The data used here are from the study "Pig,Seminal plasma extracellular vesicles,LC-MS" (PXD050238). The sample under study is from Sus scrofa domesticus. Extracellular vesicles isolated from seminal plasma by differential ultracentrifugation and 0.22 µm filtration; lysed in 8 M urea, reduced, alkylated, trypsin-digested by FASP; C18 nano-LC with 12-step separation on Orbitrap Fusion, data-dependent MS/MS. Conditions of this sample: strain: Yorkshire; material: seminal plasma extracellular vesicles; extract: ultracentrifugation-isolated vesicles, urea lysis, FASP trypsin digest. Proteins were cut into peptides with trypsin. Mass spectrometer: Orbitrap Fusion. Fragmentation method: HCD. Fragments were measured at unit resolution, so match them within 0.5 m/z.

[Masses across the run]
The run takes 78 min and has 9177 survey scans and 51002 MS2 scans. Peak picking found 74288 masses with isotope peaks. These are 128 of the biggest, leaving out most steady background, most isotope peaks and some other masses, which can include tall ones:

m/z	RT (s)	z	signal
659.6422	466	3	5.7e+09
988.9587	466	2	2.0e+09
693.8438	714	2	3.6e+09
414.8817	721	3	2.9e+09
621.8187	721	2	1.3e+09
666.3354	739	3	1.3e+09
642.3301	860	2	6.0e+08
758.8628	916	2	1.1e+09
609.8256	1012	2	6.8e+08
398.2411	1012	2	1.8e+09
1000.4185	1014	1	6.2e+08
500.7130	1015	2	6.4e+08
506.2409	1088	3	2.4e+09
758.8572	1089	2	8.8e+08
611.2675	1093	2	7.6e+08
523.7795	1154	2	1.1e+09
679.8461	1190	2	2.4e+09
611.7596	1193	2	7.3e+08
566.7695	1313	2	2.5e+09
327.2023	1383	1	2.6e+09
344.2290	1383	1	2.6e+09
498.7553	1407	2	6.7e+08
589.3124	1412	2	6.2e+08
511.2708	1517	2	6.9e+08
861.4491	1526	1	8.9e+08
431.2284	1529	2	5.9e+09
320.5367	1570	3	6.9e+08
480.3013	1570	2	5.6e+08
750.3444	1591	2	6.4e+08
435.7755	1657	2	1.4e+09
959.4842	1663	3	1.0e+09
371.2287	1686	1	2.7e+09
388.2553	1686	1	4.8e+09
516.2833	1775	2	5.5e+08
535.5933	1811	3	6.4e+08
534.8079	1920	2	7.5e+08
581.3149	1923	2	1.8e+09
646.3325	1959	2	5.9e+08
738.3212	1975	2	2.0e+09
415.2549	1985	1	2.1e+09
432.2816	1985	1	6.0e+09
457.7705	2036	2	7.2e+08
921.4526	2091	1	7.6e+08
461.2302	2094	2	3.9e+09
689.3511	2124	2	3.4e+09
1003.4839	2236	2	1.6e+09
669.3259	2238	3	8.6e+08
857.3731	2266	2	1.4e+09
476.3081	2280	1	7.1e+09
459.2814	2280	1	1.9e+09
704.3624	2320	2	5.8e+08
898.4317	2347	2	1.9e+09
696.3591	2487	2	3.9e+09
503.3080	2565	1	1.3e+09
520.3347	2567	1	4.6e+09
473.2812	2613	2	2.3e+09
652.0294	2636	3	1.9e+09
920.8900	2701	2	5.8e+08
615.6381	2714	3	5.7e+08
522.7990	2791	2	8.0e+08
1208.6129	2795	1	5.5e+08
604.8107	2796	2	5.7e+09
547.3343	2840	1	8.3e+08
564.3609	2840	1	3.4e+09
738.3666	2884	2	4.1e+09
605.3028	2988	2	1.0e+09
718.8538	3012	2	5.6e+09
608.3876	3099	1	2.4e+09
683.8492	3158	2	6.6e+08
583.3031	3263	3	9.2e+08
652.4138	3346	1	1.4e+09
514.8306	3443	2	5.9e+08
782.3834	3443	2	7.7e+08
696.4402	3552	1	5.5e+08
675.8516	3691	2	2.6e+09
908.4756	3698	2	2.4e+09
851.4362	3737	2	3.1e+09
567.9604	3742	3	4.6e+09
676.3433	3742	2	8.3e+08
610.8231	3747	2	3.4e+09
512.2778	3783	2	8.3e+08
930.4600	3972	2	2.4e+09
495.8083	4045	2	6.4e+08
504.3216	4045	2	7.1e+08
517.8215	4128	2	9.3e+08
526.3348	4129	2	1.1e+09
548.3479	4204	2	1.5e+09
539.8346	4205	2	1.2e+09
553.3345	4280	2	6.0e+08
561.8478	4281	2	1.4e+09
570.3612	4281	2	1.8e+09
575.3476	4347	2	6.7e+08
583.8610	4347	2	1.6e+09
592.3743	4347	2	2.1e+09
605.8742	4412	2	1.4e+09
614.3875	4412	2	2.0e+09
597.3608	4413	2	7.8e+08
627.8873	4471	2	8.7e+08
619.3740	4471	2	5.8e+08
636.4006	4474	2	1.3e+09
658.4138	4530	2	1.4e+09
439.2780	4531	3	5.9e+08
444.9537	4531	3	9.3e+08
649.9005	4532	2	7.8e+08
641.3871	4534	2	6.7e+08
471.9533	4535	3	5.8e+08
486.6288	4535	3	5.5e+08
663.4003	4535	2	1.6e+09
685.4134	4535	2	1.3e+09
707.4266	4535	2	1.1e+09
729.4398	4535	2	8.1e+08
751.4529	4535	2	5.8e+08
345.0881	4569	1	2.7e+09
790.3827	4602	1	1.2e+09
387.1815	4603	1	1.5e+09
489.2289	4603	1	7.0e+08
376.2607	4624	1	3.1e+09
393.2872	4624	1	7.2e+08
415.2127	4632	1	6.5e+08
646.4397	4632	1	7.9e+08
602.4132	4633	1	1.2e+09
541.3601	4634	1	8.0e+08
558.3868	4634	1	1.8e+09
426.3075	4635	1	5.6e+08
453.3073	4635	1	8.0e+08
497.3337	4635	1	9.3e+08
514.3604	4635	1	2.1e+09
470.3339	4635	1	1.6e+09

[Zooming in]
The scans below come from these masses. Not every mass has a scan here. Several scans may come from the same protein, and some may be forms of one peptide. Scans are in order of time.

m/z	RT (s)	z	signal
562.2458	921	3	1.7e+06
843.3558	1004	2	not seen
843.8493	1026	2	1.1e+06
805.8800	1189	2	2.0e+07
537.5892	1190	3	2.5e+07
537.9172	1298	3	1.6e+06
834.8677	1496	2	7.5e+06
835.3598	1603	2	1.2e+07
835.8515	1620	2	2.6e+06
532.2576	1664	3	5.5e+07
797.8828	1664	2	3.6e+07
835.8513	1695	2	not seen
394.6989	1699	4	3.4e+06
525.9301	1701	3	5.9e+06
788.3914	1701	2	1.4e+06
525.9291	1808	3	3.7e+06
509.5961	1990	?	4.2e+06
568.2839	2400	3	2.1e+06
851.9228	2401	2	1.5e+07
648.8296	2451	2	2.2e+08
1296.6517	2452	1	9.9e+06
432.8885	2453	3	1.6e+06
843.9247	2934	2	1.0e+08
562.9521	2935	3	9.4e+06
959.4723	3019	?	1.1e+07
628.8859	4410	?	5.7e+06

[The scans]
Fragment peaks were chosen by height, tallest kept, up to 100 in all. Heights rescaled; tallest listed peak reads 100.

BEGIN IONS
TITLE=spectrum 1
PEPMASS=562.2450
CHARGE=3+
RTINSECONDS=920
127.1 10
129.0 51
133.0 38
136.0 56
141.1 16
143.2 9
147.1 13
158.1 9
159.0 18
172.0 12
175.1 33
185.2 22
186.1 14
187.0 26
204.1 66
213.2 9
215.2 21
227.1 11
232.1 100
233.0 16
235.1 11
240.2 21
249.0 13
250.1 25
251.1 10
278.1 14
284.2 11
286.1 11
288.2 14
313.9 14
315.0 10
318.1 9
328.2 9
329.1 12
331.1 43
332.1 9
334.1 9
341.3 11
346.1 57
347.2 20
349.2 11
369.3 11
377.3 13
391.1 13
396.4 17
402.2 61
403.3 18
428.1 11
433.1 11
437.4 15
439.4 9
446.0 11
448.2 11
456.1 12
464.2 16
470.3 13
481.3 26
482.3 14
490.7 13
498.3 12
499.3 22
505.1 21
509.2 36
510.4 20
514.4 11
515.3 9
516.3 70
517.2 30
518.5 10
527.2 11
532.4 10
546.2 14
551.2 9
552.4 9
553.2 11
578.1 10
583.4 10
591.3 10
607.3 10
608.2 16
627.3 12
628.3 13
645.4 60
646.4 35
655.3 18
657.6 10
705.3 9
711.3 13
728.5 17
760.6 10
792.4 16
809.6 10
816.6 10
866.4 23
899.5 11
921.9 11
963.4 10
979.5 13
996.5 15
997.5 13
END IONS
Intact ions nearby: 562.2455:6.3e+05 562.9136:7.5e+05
Annotated peaks: 133.0 = a1, 136.0 = imm(Y), 158.1 = y1-17, 175.1 = y1, 204.1 = a2, 232.1 = b2 or y2, 318.1 = a3, 329.1 = b3-17, 331.1 = y3, 346.1 = b3, 402.2 = y4, 403.3 = y4 isotope, 498.3 = y5-18, 509.2 = b4, 516.3 = y5, 517.2 = y5 isotope, 591.3 = b5-17, 608.2 = b5, 627.3 = y6-18, 628.3 = y6-17, 645.4 = y6, 705.3 = b6-17, 792.4 = y7, 963.4 = y9
Possible peptides:
1. C(+57.02)ANYVNGNM(+15.99)ENAVGR [99%]

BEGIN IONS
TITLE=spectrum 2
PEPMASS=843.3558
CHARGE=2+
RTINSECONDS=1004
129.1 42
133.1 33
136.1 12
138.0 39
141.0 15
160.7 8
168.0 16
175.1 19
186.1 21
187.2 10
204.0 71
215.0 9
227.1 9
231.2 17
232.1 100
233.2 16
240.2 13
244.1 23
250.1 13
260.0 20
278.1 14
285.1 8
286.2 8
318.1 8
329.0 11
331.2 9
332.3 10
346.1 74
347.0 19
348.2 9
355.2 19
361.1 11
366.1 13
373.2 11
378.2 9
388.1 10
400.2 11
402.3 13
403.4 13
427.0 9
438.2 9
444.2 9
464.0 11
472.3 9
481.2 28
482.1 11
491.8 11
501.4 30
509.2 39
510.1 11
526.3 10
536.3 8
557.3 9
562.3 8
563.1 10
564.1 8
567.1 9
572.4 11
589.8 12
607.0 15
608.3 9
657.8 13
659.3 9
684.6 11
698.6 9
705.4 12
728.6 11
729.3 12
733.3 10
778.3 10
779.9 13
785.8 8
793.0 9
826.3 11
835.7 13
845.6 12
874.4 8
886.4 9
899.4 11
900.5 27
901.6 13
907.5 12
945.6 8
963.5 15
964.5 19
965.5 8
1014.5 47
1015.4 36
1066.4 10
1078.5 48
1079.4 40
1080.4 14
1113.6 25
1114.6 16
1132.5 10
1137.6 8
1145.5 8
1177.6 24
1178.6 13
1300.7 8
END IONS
Annotated peaks: 133.1 = a1, 136.1 = imm(Y), 175.1 = y1, 204.0 = a2, 232.1 = b2 or y2, 318.1 = a3, 329.0 = b3-17, 331.2 = y3, 346.1 = b3, 402.3 = y4, 481.2 = a4, 509.2 = b4, 510.1 = b4 isotope, 608.3 = b5, 907.5 = y8, 964.5 = y9, 965.5 = y9 isotope, 1078.5 = y10, 1079.4 = y10 isotope, 1177.6 = y11, 1178.6 = y11 isotope
Possible peptides:
1. C(+57.02)ANYVNGNM(+15.99)EN(+0.98)AVGR [45%]
2. C(+57.02)ANYVN(+0.98)GNM(+15.99)ENAVGR [35%]
3. C(+57.02)ANYVNGN(+0.98)M(+15.99)ENAVGR [10%]

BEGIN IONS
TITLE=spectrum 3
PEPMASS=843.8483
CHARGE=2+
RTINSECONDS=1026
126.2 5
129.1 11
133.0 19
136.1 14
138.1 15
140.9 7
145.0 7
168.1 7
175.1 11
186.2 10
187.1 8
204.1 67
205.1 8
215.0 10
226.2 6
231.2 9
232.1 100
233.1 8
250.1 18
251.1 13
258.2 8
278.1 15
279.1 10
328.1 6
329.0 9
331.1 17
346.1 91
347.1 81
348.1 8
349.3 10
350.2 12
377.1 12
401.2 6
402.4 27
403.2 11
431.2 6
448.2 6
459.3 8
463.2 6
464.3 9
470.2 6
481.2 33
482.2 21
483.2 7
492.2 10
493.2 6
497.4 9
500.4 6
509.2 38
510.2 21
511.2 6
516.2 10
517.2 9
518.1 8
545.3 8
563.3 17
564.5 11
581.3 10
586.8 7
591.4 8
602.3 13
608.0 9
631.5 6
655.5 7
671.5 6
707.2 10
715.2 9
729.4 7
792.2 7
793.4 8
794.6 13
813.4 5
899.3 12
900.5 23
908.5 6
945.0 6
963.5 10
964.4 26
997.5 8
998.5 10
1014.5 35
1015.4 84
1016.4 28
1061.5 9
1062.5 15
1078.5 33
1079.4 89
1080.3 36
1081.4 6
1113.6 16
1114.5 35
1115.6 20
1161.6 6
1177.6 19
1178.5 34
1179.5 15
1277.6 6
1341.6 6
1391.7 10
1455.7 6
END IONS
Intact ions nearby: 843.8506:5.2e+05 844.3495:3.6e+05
Relative to scan 1, this peptide measures about 1.97 Da heavier. Shared peaks include that scan's b3, b4, y1, y3 and y4.
Annotated peaks: 133.0 = a1, 136.1 = imm(Y), 175.1 = y1, 204.1 = a2, 232.1 = b2 or y2, 328.1 = b3-18, 329.0 = b3-17, 331.1 = y3, 346.1 = b3, 402.4 = y4, 481.2 = a4, 492.2 = b4-17, 500.4 = y5-17, 509.2 = b4, 517.2 = y5, 591.4 = b5-17, 671.5 = y12^2+, 793.4 = y7, 964.4 = y9, 1061.5 = y10-18, 1062.5 = y10-17, 1079.4 = y10, 1080.3 = y10 isotope, 1161.6 = y11-17, 1178.5 = y11, 1179.5 = y11 isotope, 1341.6 = y12
Possible peptides:
1. C(+57.02)ANYVN(+0.98)GNM(+15.99)EN(+0.98)AVGR [65%]
2. C(+57.02)ANYVN(+0.98)GN(+0.98)M(+15.99)ENAVGR [25%]
3. C(+57.02)ANYVNGN(+0.98)M(+15.99)EN(+0.98)AVGR [5%]

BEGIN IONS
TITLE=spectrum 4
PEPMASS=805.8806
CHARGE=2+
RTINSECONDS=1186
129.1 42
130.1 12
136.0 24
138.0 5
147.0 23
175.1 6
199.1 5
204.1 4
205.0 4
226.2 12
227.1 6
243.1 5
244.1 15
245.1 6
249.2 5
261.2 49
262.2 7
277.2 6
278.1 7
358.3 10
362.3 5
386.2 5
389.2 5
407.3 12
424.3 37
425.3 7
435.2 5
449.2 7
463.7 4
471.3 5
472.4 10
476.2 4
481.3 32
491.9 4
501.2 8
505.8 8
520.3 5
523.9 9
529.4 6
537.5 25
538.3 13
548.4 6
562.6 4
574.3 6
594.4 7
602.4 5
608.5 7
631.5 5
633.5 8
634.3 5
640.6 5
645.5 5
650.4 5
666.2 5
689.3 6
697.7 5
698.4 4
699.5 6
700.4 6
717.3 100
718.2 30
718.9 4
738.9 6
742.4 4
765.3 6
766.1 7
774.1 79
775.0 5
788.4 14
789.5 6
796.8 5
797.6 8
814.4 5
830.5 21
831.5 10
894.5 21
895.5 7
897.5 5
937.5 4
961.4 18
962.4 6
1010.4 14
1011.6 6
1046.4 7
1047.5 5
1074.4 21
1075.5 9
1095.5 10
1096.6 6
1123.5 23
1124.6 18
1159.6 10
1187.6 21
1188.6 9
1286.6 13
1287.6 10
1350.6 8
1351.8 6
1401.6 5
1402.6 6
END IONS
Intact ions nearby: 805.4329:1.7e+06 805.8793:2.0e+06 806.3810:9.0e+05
Annotated peaks: 129.1 = y1-18, 136.0 = imm(Y), 147.0 = y1, 199.1 = b2-18, 243.1 = y2-18, 244.1 = y2-17, 261.2 = y2, 424.3 = y3, 425.3 = y3 isotope, 471.3 = b4-17, 481.3 = b8^2+, 520.3 = y4-17, 537.5 = y4, 574.3 = a5, 602.4 = b5, 650.4 = y5, 717.3 = b6, 718.2 = b6 isotope, 814.4 = b7, 894.5 = y7, 895.5 = y7 isotope, 961.4 = b8, 962.4 = b8 isotope, 1074.4 = b9, 1075.5 = b9 isotope, 1123.5 = y9, 1124.6 = y9 isotope, 1159.6 = a10, 1187.6 = b10, 1188.6 = b10 isotope, 1350.6 = b11, 1351.8 = b11 isotope
Possible peptides:
1. SEDRNDPM(+15.99)LLYNK [99%]

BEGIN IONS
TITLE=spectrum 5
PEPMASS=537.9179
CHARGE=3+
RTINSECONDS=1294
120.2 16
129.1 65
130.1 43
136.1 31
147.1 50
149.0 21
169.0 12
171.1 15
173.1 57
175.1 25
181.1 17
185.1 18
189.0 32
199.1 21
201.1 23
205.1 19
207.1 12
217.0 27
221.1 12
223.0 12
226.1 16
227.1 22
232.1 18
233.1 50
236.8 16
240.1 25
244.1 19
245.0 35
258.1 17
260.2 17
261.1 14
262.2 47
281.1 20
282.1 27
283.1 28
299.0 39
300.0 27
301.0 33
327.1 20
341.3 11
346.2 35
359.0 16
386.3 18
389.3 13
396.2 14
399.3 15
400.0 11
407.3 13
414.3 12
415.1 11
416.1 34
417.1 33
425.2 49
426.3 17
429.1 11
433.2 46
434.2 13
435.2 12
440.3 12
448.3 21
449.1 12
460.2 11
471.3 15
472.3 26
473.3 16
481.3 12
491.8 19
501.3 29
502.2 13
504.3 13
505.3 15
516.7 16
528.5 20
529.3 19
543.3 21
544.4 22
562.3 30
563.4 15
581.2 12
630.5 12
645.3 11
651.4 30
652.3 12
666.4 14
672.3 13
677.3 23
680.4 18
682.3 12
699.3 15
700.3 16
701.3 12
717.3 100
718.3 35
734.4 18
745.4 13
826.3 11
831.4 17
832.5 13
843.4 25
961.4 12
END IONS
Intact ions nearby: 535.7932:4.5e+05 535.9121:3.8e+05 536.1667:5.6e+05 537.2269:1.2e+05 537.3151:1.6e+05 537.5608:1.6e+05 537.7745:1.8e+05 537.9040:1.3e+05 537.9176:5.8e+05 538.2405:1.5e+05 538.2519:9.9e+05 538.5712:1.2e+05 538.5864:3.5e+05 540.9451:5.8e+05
Against scan 4, this peptide measures about 0.99 Da heavier. Recurring here: that scan's b6, b8, b8^2+ and y1.
Annotated peaks: 129.1 = y1-18, 136.1 = imm(Y), 147.1 = y1, 189.0 = a2, 199.1 = b2-18, 217.0 = b2, 262.2 = y2, 400.0 = y6^2+, 425.2 = y3, 426.3 = y3 isotope, 448.3 = y7^2+, 481.3 = b8^2+, 651.4 = y5, 652.3 = y5 isotope, 717.3 = b6, 718.3 = b6 isotope, 961.4 = b8
Possible peptides:
1. SEDRNDPM(+15.99)LLYN(+0.98)K [98%]

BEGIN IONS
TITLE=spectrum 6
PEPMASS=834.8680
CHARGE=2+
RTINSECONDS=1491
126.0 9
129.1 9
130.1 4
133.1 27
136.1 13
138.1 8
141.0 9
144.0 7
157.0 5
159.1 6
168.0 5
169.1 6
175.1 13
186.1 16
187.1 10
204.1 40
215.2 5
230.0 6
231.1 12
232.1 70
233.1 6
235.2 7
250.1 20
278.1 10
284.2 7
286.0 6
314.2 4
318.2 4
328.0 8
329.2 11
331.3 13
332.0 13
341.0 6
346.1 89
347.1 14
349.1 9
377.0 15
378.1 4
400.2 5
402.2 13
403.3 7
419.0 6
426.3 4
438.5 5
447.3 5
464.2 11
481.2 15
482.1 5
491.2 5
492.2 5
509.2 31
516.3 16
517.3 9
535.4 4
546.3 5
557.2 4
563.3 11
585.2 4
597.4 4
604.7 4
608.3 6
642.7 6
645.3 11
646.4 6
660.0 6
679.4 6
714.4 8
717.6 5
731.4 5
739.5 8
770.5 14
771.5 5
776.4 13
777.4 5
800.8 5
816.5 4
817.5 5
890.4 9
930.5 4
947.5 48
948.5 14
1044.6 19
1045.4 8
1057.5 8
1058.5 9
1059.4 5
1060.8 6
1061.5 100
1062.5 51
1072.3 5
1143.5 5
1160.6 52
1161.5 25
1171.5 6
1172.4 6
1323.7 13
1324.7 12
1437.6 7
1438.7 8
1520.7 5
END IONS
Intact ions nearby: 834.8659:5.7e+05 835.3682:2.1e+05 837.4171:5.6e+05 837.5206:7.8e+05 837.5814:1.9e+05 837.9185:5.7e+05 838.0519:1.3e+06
Relative to scan 1, the neutral mass is about 15.99 Da lighter. Recurring here: scan 1's b3, b4, b5, y1, y3, y4, y5 and y6. Moved by the same mass: that scan's y7 to 776.4, y9 to 947.5.
Annotated peaks: 133.1 = a1, 136.1 = imm(Y), 157.0 = y1-18, 175.1 = y1, 204.1 = a2, 232.1 = b2 or y2, 314.2 = y3-17, 318.2 = a3, 329.2 = b3-17, 331.3 = y3, 346.1 = b3, 402.2 = y4, 481.2 = a4, 491.2 = b4-18, 509.2 = b4, 516.3 = y5, 608.3 = b5, 645.3 = y6, 776.4 = y7, 777.4 = y7 isotope, 890.4 = y8, 947.5 = y9, 948.5 = y9 isotope, 1044.6 = y10-17, 1045.4 = y10-17 isotope, 1061.5 = y10, 1062.5 = y10 isotope, 1143.5 = y11-17, 1160.6 = y11, 1161.5 = y11 isotope, 1323.7 = y12, 1324.7 = y12 isotope
Possible peptides:
1. C(+57.02)ANYVNGNMENAVGR [99%]

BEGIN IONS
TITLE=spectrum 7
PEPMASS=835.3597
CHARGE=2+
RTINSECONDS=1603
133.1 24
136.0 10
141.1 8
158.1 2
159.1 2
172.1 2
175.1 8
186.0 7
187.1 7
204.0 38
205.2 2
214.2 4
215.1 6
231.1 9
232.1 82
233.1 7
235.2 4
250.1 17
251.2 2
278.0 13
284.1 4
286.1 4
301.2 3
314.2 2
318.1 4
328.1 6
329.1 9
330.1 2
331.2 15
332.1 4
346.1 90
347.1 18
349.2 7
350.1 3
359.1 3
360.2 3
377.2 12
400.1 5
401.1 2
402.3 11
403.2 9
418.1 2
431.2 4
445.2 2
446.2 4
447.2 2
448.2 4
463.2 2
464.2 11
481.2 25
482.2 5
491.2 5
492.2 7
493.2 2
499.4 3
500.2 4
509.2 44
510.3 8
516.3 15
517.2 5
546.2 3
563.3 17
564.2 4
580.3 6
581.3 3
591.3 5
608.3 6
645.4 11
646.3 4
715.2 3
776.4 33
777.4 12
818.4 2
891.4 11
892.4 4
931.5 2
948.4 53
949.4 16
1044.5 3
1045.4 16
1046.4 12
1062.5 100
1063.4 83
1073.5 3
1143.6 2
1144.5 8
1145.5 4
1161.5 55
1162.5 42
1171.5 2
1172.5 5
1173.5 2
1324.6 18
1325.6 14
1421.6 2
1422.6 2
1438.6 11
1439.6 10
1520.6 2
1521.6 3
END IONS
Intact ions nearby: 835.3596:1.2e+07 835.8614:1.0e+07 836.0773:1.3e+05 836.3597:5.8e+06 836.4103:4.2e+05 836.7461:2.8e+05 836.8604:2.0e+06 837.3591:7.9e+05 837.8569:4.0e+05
Against scan 6, the neutral mass is about 0.98 Da heavier. Recurring here: scan 6's b4, b5, y1, y3, y4, y5, y6 and y7.
Annotated peaks: 133.1 = a1, 136.0 = imm(Y), 158.1 = y1-17, 175.1 = y1, 204.0 = a2, 232.1 = b2 or y2, 314.2 = y3-17, 318.1 = a3, 328.1 = b3-18, 329.1 = b3-17, 331.2 = y3, 346.1 = b3, 402.3 = y4, 446.2 = y8^2+, 481.2 = a4, 491.2 = b4-18, 492.2 = b4-17, 493.2 = b4-17 isotope, 499.4 = y5-17, 509.2 = b4, 510.3 = b4 isotope, 516.3 = y5, 517.2 = y5 isotope, 580.3 = a5, 591.3 = b5-17, 608.3 = b5, 645.4 = y6, 646.3 = y6 isotope, 776.4 = y7, 777.4 = y7 isotope, 891.4 = y8, 892.4 = y8 isotope, 931.5 = y9-17, 948.4 = y9, 949.4 = y9 isotope, 1044.5 = y10-18, 1045.4 = y10-17, 1046.4 = y10-17 isotope, 1062.5 = y10, 1063.4 = y10 isotope, 1143.6 = y11-18, 1144.5 = y11-17, 1145.5 = y11-17 isotope, 1161.5 = y11, 1162.5 = y11 isotope, 1324.6 = y12, 1325.6 = y12 isotope, 1438.6 = y13 or b13
Possible peptides:
1. C(+57.02)ANYVNGN(+0.98)MENAVGR [50%]
2. C(+57.02)ANYVNGNMEN(+0.98)AVGR [35%]

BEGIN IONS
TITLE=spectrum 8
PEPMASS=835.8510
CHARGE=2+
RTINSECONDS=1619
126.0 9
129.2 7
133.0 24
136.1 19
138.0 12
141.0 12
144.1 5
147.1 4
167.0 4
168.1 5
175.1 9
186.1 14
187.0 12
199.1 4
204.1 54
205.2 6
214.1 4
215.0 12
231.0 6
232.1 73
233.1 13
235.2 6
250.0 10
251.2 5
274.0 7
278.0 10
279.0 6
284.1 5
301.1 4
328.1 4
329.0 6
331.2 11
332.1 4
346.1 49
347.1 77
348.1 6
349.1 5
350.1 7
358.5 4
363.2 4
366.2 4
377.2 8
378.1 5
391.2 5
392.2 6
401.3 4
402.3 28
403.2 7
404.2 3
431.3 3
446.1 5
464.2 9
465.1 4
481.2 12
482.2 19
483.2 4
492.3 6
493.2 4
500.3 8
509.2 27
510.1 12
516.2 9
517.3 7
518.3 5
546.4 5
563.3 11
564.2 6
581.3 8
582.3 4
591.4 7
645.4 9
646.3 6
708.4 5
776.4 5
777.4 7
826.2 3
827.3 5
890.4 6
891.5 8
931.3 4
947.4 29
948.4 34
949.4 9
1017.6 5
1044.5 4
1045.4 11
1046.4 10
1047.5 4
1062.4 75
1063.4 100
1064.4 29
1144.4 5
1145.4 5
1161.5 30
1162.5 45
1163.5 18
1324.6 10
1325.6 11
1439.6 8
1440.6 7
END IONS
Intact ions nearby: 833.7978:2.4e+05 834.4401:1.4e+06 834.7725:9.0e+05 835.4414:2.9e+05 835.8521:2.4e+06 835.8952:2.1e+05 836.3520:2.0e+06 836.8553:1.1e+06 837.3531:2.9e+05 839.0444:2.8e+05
Compared with scan 6, the neutral mass is about 1.97 Da heavier. Recurring here: that scan's b3, b4, y1, y3 and y4.
Annotated peaks: 133.0 = a1, 136.1 = imm(Y), 175.1 = y1, 204.1 = a2, 215.0 = y2-17 or b2-17, 232.1 = y2 or b2, 328.1 = b3-18, 329.0 = b3-17, 331.2 = y3, 346.1 = b3, 402.3 = y4, 403.2 = y4 isotope, 481.2 = a4, 492.3 = b4-17, 500.3 = y5-17, 509.2 = b4, 510.1 = b4 isotope, 517.3 = y5, 646.3 = y6, 777.4 = y7, 891.5 = y8, 931.3 = y9-17, 948.4 = y9, 949.4 = y9 isotope, 1045.4 = y10-18, 1063.4 = y10, 1064.4 = y10 isotope, 1144.4 = y11-18, 1162.5 = y11, 1163.5 = y11 isotope, 1325.6 = y12, 1439.6 = y13, 1440.6 = y13 isotope
Possible peptides:
1. C(+57.02)ANYVN(+0.98)GNMEN(+0.98)AVGR [80%]
2. C(+57.02)AN(+0.98)YVNGNMEN(+0.98)AVGR [10%]
3. C(+57.02)ANYVN(+0.98)GN(+0.98)MENAVGR [5%]

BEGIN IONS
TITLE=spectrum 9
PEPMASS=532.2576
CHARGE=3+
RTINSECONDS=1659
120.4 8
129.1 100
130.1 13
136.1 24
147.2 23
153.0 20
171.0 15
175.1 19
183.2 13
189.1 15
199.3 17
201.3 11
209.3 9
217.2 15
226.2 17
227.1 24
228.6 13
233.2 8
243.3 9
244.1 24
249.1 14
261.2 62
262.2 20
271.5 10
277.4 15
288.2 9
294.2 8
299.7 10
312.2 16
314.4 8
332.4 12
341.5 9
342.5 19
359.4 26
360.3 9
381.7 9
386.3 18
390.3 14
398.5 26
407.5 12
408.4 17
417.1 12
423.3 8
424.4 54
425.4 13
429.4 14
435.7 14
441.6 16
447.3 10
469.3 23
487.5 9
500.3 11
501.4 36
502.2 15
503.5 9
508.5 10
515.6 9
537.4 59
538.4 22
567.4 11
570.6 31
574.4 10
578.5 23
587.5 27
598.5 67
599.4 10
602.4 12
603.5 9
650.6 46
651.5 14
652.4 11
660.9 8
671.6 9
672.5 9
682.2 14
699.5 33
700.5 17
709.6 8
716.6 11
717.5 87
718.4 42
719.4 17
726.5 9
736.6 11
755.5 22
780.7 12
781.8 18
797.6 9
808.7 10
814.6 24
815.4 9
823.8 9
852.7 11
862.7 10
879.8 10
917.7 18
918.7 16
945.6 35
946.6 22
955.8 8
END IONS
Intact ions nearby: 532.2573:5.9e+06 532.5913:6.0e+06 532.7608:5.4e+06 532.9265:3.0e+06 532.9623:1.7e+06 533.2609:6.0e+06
Relative to scan 4, the neutral mass is about 16.00 Da lighter. The peaks in common include that scan's b5, b6, b7, y1, y2, y3, y4 and y5. Shifted by that mass: that scan's b8 to 945.6.
Annotated peaks: 136.1 = imm(Y), 147.2 = y1, 199.3 = b2-18, 217.2 = b2, 261.2 = y2, 314.4 = b3-18, 332.4 = b3, 359.4 = b6^2+, 424.4 = y3, 425.4 = y3 isotope, 537.4 = y4, 538.4 = y4 isotope, 602.4 = b5, 650.6 = y5, 651.5 = y5 isotope, 717.5 = b6, 718.4 = b6 isotope, 814.6 = b7, 815.4 = b7 isotope, 945.6 = b8, 946.6 = b8 isotope
Possible peptides:
1. SEDRNDPMLLYNK [99%]

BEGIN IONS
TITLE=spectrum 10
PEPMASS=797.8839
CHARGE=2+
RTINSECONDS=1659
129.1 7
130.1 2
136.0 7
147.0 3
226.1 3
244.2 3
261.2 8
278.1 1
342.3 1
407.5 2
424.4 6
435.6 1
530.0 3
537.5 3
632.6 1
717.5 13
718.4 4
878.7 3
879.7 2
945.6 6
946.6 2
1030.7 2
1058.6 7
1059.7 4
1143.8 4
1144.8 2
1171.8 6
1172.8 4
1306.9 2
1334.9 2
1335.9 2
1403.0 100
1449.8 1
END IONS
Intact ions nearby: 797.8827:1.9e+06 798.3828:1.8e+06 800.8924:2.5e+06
Same neutral mass as scan 9, in a different charge state and at about the same time. The peaks in common include that scan's b6, b8, y2, y3 and y4.
Annotated peaks: 129.1 = y1-18, 136.0 = imm(Y), 244.2 = y2-17, 261.2 = y2, 424.4 = y3, 530.0 = b9^2+, 537.5 = y4, 717.5 = b6, 718.4 = b6 isotope, 878.7 = y7, 879.7 = y7 isotope, 945.6 = b8, 946.6 = b8 isotope, 1058.6 = b9, 1059.7 = b9 isotope, 1143.8 = a10, 1171.8 = b10, 1172.8 = b10 isotope, 1334.9 = b11
Possible peptides:
1. SEDRNDPMLLYNK [99%]

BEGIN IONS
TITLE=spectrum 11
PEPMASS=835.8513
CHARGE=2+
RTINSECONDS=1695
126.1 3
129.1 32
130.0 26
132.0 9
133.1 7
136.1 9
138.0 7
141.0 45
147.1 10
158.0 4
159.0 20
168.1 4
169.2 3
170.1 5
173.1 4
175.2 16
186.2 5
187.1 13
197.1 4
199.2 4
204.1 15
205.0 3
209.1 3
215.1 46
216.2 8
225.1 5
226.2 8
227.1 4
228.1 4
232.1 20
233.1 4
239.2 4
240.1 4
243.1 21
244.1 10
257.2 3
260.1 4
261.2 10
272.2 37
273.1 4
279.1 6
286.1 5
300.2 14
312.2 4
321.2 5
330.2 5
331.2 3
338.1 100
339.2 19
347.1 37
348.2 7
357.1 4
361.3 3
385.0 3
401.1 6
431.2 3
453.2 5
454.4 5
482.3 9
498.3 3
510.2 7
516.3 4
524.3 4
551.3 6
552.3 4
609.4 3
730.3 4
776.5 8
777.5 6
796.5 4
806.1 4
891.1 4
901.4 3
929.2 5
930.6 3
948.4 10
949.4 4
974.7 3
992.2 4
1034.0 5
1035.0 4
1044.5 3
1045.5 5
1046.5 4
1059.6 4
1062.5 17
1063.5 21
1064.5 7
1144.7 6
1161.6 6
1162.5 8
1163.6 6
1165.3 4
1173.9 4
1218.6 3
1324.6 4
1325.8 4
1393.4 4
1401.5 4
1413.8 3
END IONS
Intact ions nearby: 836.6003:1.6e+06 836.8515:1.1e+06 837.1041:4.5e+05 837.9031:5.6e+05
Relative to scan 6, this peptide measures about 1.97 Da heavier. Recurring here: scan 6's y1, y3, y5 and y7.
Annotated peaks: 136.1 = imm(Y), 175.2 = y1, 204.1 = a2, 215.1 = y2-17, 232.1 = b2 or y2, 330.2 = b3-17, 331.2 = y3, 347.1 = b3, 482.3 = a4, 498.3 = y5-18, 510.2 = b4, 516.3 = y5, 609.4 = b5, 776.5 = y7, 777.5 = y7 isotope, 948.4 = y9, 949.4 = y9 isotope, 1044.5 = y10-18, 1045.5 = y10-17, 1046.5 = y10-17 isotope, 1062.5 = y10, 1161.6 = y11, 1324.6 = y12
Possible peptides:
1. C(+57.02)AN(+0.98)YVNGN(+0.98)MENAVGR [70%]
2. C(+57.02)AN(+0.98)YVN(+0.98)GNMENAVGR [10%]

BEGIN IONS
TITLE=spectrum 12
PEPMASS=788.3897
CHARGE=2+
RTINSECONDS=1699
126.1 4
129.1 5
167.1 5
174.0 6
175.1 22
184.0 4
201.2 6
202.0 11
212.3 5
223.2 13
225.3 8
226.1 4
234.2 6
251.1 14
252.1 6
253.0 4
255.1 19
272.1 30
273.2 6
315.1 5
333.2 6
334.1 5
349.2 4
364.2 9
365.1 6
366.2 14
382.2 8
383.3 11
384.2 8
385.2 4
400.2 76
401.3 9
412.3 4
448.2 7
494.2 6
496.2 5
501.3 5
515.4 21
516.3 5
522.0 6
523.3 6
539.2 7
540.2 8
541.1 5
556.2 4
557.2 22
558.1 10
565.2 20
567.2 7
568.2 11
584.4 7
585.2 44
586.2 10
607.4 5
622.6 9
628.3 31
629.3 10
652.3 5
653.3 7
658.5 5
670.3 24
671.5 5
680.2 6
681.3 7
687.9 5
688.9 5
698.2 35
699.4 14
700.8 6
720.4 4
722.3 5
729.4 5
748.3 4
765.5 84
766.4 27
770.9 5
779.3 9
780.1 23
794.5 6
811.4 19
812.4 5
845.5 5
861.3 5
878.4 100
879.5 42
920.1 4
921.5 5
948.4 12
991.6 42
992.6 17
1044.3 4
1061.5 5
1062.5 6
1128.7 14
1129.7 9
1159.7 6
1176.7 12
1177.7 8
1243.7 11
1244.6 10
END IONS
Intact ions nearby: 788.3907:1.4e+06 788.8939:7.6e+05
Annotated peaks: 174.0 = a2, 175.1 = y1, 184.0 = b2-18, 202.0 = b2, 255.1 = y2-17, 272.1 = y2, 315.1 = b3-18, 333.2 = b3, 382.2 = y3-18, 383.3 = y6^2+ or y3-17, 400.2 = y3, 401.3 = y3 isotope, 448.2 = b4, 515.4 = y4, 516.3 = y4 isotope, 557.2 = a5, 567.2 = b5-18, 568.2 = b5-17, 585.2 = b5, 586.2 = b5 isotope, 622.6 = y10^2+, 628.3 = y5, 629.3 = y5 isotope, 670.3 = a6, 680.2 = b6-18, 681.3 = b6-17, 687.9 = y11^2+, 698.2 = b6, 699.4 = b6 isotope, 748.3 = y6-17, 765.5 = y6, 766.4 = y6 isotope, 779.3 = precursor-18^2+, 811.4 = b7, 812.4 = b7 isotope, 878.4 = y7, 879.5 = y7 isotope, 948.4 = b8, 991.6 = y8, 992.6 = y8 isotope, 1061.5 = b9, 1128.7 = y9, 1129.7 = y9 isotope, 1176.7 = b10, 1177.7 = b10 isotope, 1243.7 = y10, 1244.6 = y10 isotope
Possible peptides:
1. NSMN(+0.98)HIIHIDQPR [98%]

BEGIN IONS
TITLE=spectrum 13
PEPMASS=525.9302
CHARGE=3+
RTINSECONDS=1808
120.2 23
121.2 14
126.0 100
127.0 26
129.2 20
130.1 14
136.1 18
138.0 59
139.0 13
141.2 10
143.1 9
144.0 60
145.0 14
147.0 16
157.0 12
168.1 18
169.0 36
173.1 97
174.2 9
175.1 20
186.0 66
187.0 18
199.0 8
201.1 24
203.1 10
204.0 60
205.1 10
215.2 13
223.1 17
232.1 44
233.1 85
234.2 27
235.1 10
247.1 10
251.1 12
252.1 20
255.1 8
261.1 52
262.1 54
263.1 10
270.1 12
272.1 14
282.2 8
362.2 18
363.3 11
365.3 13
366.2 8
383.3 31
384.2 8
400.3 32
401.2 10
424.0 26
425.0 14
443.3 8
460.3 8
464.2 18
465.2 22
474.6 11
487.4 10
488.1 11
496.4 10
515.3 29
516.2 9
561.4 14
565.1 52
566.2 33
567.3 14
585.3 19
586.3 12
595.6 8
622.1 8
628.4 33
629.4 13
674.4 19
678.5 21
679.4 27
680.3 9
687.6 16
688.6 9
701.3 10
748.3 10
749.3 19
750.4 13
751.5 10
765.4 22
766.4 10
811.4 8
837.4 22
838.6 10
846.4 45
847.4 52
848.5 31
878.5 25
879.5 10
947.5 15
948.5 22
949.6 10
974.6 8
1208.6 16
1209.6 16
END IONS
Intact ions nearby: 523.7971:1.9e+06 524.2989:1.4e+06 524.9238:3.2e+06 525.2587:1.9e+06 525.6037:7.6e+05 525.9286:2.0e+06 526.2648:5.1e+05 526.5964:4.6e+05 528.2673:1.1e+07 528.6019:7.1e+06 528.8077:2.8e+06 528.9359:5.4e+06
Same neutral mass as scan 12, at another charge, but 2 min later. A modification may sit on another residue here, which would move the fragments between the two sites. Shared peaks include that scan's b8, y2, y3, y4, y5, y6, y7 and y11^2+.
Annotated peaks: 175.1 = y1 or a2, 186.0 = b2-17, 203.1 = b2, 255.1 = y2-17, 272.1 = y2, 383.3 = y6^2+, 400.3 = y3, 401.2 = y3 isotope, 496.4 = y8^2+, 515.3 = y4, 516.2 = y4 isotope, 565.1 = y9^2+, 585.3 = b5, 622.1 = y10^2+, 628.4 = y5, 629.4 = y5 isotope, 687.6 = y11^2+, 701.3 = b12^2+, 765.4 = y6, 766.4 = y6 isotope, 811.4 = b7, 878.5 = y7, 879.5 = y7 isotope, 948.5 = b8, 949.6 = b8 isotope
Possible peptides:
1. N(+0.98)SMNHIIHIDQPR [95%]

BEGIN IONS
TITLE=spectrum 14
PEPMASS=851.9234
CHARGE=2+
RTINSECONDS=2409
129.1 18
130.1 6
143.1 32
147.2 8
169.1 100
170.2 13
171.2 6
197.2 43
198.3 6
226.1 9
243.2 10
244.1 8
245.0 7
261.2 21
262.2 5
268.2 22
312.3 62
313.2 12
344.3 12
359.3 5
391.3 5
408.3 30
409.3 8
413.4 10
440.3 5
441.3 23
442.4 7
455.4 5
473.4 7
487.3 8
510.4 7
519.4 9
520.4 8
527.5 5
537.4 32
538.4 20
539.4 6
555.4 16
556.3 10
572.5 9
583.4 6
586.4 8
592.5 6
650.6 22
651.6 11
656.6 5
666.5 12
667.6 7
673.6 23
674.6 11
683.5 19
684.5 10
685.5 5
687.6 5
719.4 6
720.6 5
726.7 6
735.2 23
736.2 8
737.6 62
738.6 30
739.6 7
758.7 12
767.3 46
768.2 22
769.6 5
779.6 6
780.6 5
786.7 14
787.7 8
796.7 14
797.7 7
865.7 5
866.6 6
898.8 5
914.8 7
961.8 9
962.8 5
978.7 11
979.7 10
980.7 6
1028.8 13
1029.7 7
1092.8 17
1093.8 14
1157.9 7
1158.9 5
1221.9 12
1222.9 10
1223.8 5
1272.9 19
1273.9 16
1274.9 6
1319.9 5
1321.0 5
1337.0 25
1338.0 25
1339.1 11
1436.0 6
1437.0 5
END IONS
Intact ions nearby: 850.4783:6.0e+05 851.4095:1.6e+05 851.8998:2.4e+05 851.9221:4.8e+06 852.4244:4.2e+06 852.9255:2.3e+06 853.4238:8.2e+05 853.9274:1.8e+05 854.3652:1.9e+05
Annotated peaks: 143.1 = a2, 147.2 = y1, 243.2 = y2-18, 261.2 = y2, 268.2 = b3, 391.3 = y3-17, 408.3 = y3, 409.3 = y3 isotope, 519.4 = y4-18, 537.4 = y4, 583.4 = a6, 650.6 = y5, 651.6 = y5 isotope, 737.6 = y6, 738.6 = y6 isotope, 767.3 = y13^2+, 978.7 = y8, 1092.8 = y9, 1093.8 = y9 isotope, 1221.9 = y10, 1222.9 = y10 isotope, 1337.0 = y11, 1338.0 = y11 isotope, 1436.0 = y12, 1437.0 = y12 isotope
Possible peptides:
1. GLPVDENQLSLEM(+15.99)NK [99%]

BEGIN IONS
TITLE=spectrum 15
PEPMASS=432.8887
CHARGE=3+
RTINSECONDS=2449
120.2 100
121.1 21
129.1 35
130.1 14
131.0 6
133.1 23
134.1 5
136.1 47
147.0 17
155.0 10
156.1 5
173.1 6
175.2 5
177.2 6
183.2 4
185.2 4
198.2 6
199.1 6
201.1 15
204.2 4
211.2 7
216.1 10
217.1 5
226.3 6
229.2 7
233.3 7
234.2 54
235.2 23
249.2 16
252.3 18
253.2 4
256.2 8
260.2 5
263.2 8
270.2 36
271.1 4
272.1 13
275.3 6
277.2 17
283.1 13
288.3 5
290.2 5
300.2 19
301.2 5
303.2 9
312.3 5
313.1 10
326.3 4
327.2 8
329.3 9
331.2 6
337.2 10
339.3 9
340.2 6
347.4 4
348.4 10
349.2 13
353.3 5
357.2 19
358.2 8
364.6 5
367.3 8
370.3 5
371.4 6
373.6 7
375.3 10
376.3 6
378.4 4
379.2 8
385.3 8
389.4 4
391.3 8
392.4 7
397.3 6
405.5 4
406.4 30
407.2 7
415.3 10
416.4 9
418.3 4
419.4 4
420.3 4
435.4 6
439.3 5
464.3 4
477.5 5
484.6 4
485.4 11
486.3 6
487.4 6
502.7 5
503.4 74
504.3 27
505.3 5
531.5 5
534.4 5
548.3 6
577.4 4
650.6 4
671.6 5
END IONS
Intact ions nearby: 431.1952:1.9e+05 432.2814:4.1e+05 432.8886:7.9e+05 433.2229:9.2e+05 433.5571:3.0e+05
Annotated peaks: 120.2 = imm(F), 129.1 = y1-18, 136.1 = imm(Y), 147.0 = y1, 216.1 = y2-18, 234.2 = y2, 249.2 = a2, 252.3 = y5^2+, 277.2 = b2, 349.2 = y3, 406.4 = y4, 407.2 = y4 isotope, 485.4 = y5-18, 503.4 = y5, 504.3 = y5 isotope
Possible peptides:
1. LYVEAAFPGDSK [99%]

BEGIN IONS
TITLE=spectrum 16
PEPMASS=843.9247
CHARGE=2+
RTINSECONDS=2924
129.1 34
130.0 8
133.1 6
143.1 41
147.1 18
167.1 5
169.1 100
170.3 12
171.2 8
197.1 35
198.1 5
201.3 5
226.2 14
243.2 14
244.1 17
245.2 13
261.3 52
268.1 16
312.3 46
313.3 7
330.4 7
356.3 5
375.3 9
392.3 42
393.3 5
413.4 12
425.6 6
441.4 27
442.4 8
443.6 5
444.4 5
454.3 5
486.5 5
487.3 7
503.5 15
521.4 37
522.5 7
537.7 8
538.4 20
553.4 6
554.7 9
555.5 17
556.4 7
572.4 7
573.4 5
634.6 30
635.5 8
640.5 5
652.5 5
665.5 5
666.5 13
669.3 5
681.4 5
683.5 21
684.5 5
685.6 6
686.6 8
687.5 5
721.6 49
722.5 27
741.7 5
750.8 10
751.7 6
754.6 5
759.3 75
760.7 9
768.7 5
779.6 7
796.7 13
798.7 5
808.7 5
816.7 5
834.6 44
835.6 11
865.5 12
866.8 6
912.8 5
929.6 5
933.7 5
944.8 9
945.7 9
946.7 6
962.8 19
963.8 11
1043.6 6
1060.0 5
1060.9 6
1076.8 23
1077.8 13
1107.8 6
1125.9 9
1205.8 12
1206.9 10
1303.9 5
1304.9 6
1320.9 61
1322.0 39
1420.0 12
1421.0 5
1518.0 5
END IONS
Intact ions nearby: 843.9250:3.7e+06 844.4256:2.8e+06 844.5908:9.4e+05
Compared with scan 14, the neutral mass is about 16.00 Da lighter. Shared peaks include scan 14's b3, y1 and y2. Moved by the same mass: that scan's y3 to 392.3, y4 to 521.4, y5 to 634.6, y6 to 721.6, y8 to 962.8.
Annotated peaks: 129.1 = y1-18, 143.1 = a2, 147.1 = y1, 243.2 = y2-18, 261.3 = y2, 268.1 = b3, 375.3 = y3-17, 392.3 = y3, 393.3 = y3 isotope, 454.3 = a5, 503.5 = y4-18, 521.4 = y4, 522.5 = y4 isotope, 634.6 = y5, 635.5 = y5 isotope, 721.6 = y6, 722.5 = y6 isotope, 759.3 = y13^2+, 816.7 = y7-18, 834.6 = y7, 835.6 = y7 isotope, 962.8 = y8, 963.8 = y8 isotope, 1076.8 = y9, 1077.8 = y9 isotope, 1205.8 = y10, 1206.9 = y10 isotope, 1303.9 = y11-17, 1320.9 = y11, 1322.0 = y11 isotope, 1420.0 = y12, 1421.0 = y12 isotope
Possible peptides:
1. GLPVDENQLSLEMNK [99%]

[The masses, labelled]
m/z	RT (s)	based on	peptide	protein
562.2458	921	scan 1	C(+57.02)ANYVNGNM(+15.99)ENAVGR	Neprilysin (A0A8D2ADQ3)
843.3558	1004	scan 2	C(+57.02)ANYVNGNM(+15.99)EN(+0.98)AVGR (site uncertain)	Neprilysin (A0A8D2ADQ3)
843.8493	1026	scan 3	C(+57.02)ANYVN(+0.98)GNM(+15.99)EN(+0.98)AVGR (site uncertain)	Neprilysin (A0A8D2ADQ3)
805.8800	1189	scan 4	SEDRNDPM(+15.99)LLYNK	Neprilysin (A0A8D2ADQ3)
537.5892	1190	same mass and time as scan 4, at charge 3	SEDRNDPM(+15.99)LLYNK	Neprilysin (A0A8D2ADQ3)
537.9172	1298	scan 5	SEDRNDPM(+15.99)LLYN(+0.98)K	Neprilysin (A0A8D2ADQ3)
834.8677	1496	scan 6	C(+57.02)ANYVNGNMENAVGR	Neprilysin (A0A8D2ADQ3)
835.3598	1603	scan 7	C(+57.02)ANYVNGN(+0.98)MENAVGR (site uncertain)	Neprilysin (A0A8D2ADQ3)
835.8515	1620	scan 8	C(+57.02)ANYVN(+0.98)GNMEN(+0.98)AVGR (site uncertain)	Neprilysin (A0A8D2ADQ3)
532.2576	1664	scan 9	SEDRNDPMLLYNK	Neprilysin (A0A8D2ADQ3)
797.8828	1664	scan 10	SEDRNDPMLLYNK	Neprilysin (A0A8D2ADQ3)
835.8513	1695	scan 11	C(+57.02)AN(+0.98)YVNGN(+0.98)MENAVGR (uncertain)	Neprilysin (A0A8D2ADQ3), if the peptide is right
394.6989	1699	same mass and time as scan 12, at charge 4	NSMN(+0.98)HIIHIDQPR	Neprilysin (A0A8D2ADQ3)
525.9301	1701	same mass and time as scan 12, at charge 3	NSMN(+0.98)HIIHIDQPR	Neprilysin (A0A8D2ADQ3)
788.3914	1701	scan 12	NSMN(+0.98)HIIHIDQPR	Neprilysin (A0A8D2ADQ3)
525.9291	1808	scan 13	N(+0.98)SMNHIIHIDQPR	Neprilysin (A0A8D2ADQ3)
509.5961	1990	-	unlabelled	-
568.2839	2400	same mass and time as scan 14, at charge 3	GLPVDENQLSLEM(+15.99)NK	Neprilysin (A0A8D2ADQ3)
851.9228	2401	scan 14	GLPVDENQLSLEM(+15.99)NK	Neprilysin (A0A8D2ADQ3)
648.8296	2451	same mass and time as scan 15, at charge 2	LYVEAAFPGDSK	Neprilysin (A0A8D2ADQ3)
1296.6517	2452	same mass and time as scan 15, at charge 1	LYVEAAFPGDSK	Neprilysin (A0A8D2ADQ3)
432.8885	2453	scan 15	LYVEAAFPGDSK	Neprilysin (A0A8D2ADQ3)
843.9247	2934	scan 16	GLPVDENQLSLEMNK	Neprilysin (A0A8D2ADQ3)
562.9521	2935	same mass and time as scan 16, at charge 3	GLPVDENQLSLEMNK	Neprilysin (A0A8D2ADQ3)
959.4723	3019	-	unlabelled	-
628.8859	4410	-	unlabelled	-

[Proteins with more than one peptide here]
- Scans 1, 2, 3, 4, 5, 6, 7, 8, 9, 10, 12, 13, 14, 15 and 16: 5 peptides of Neprilysin (A0A8D2ADQ3). These scans cover residues 211-223, 261-275, 290-302 and 411-437 of its 750 residues. Scan 11 may belong here too.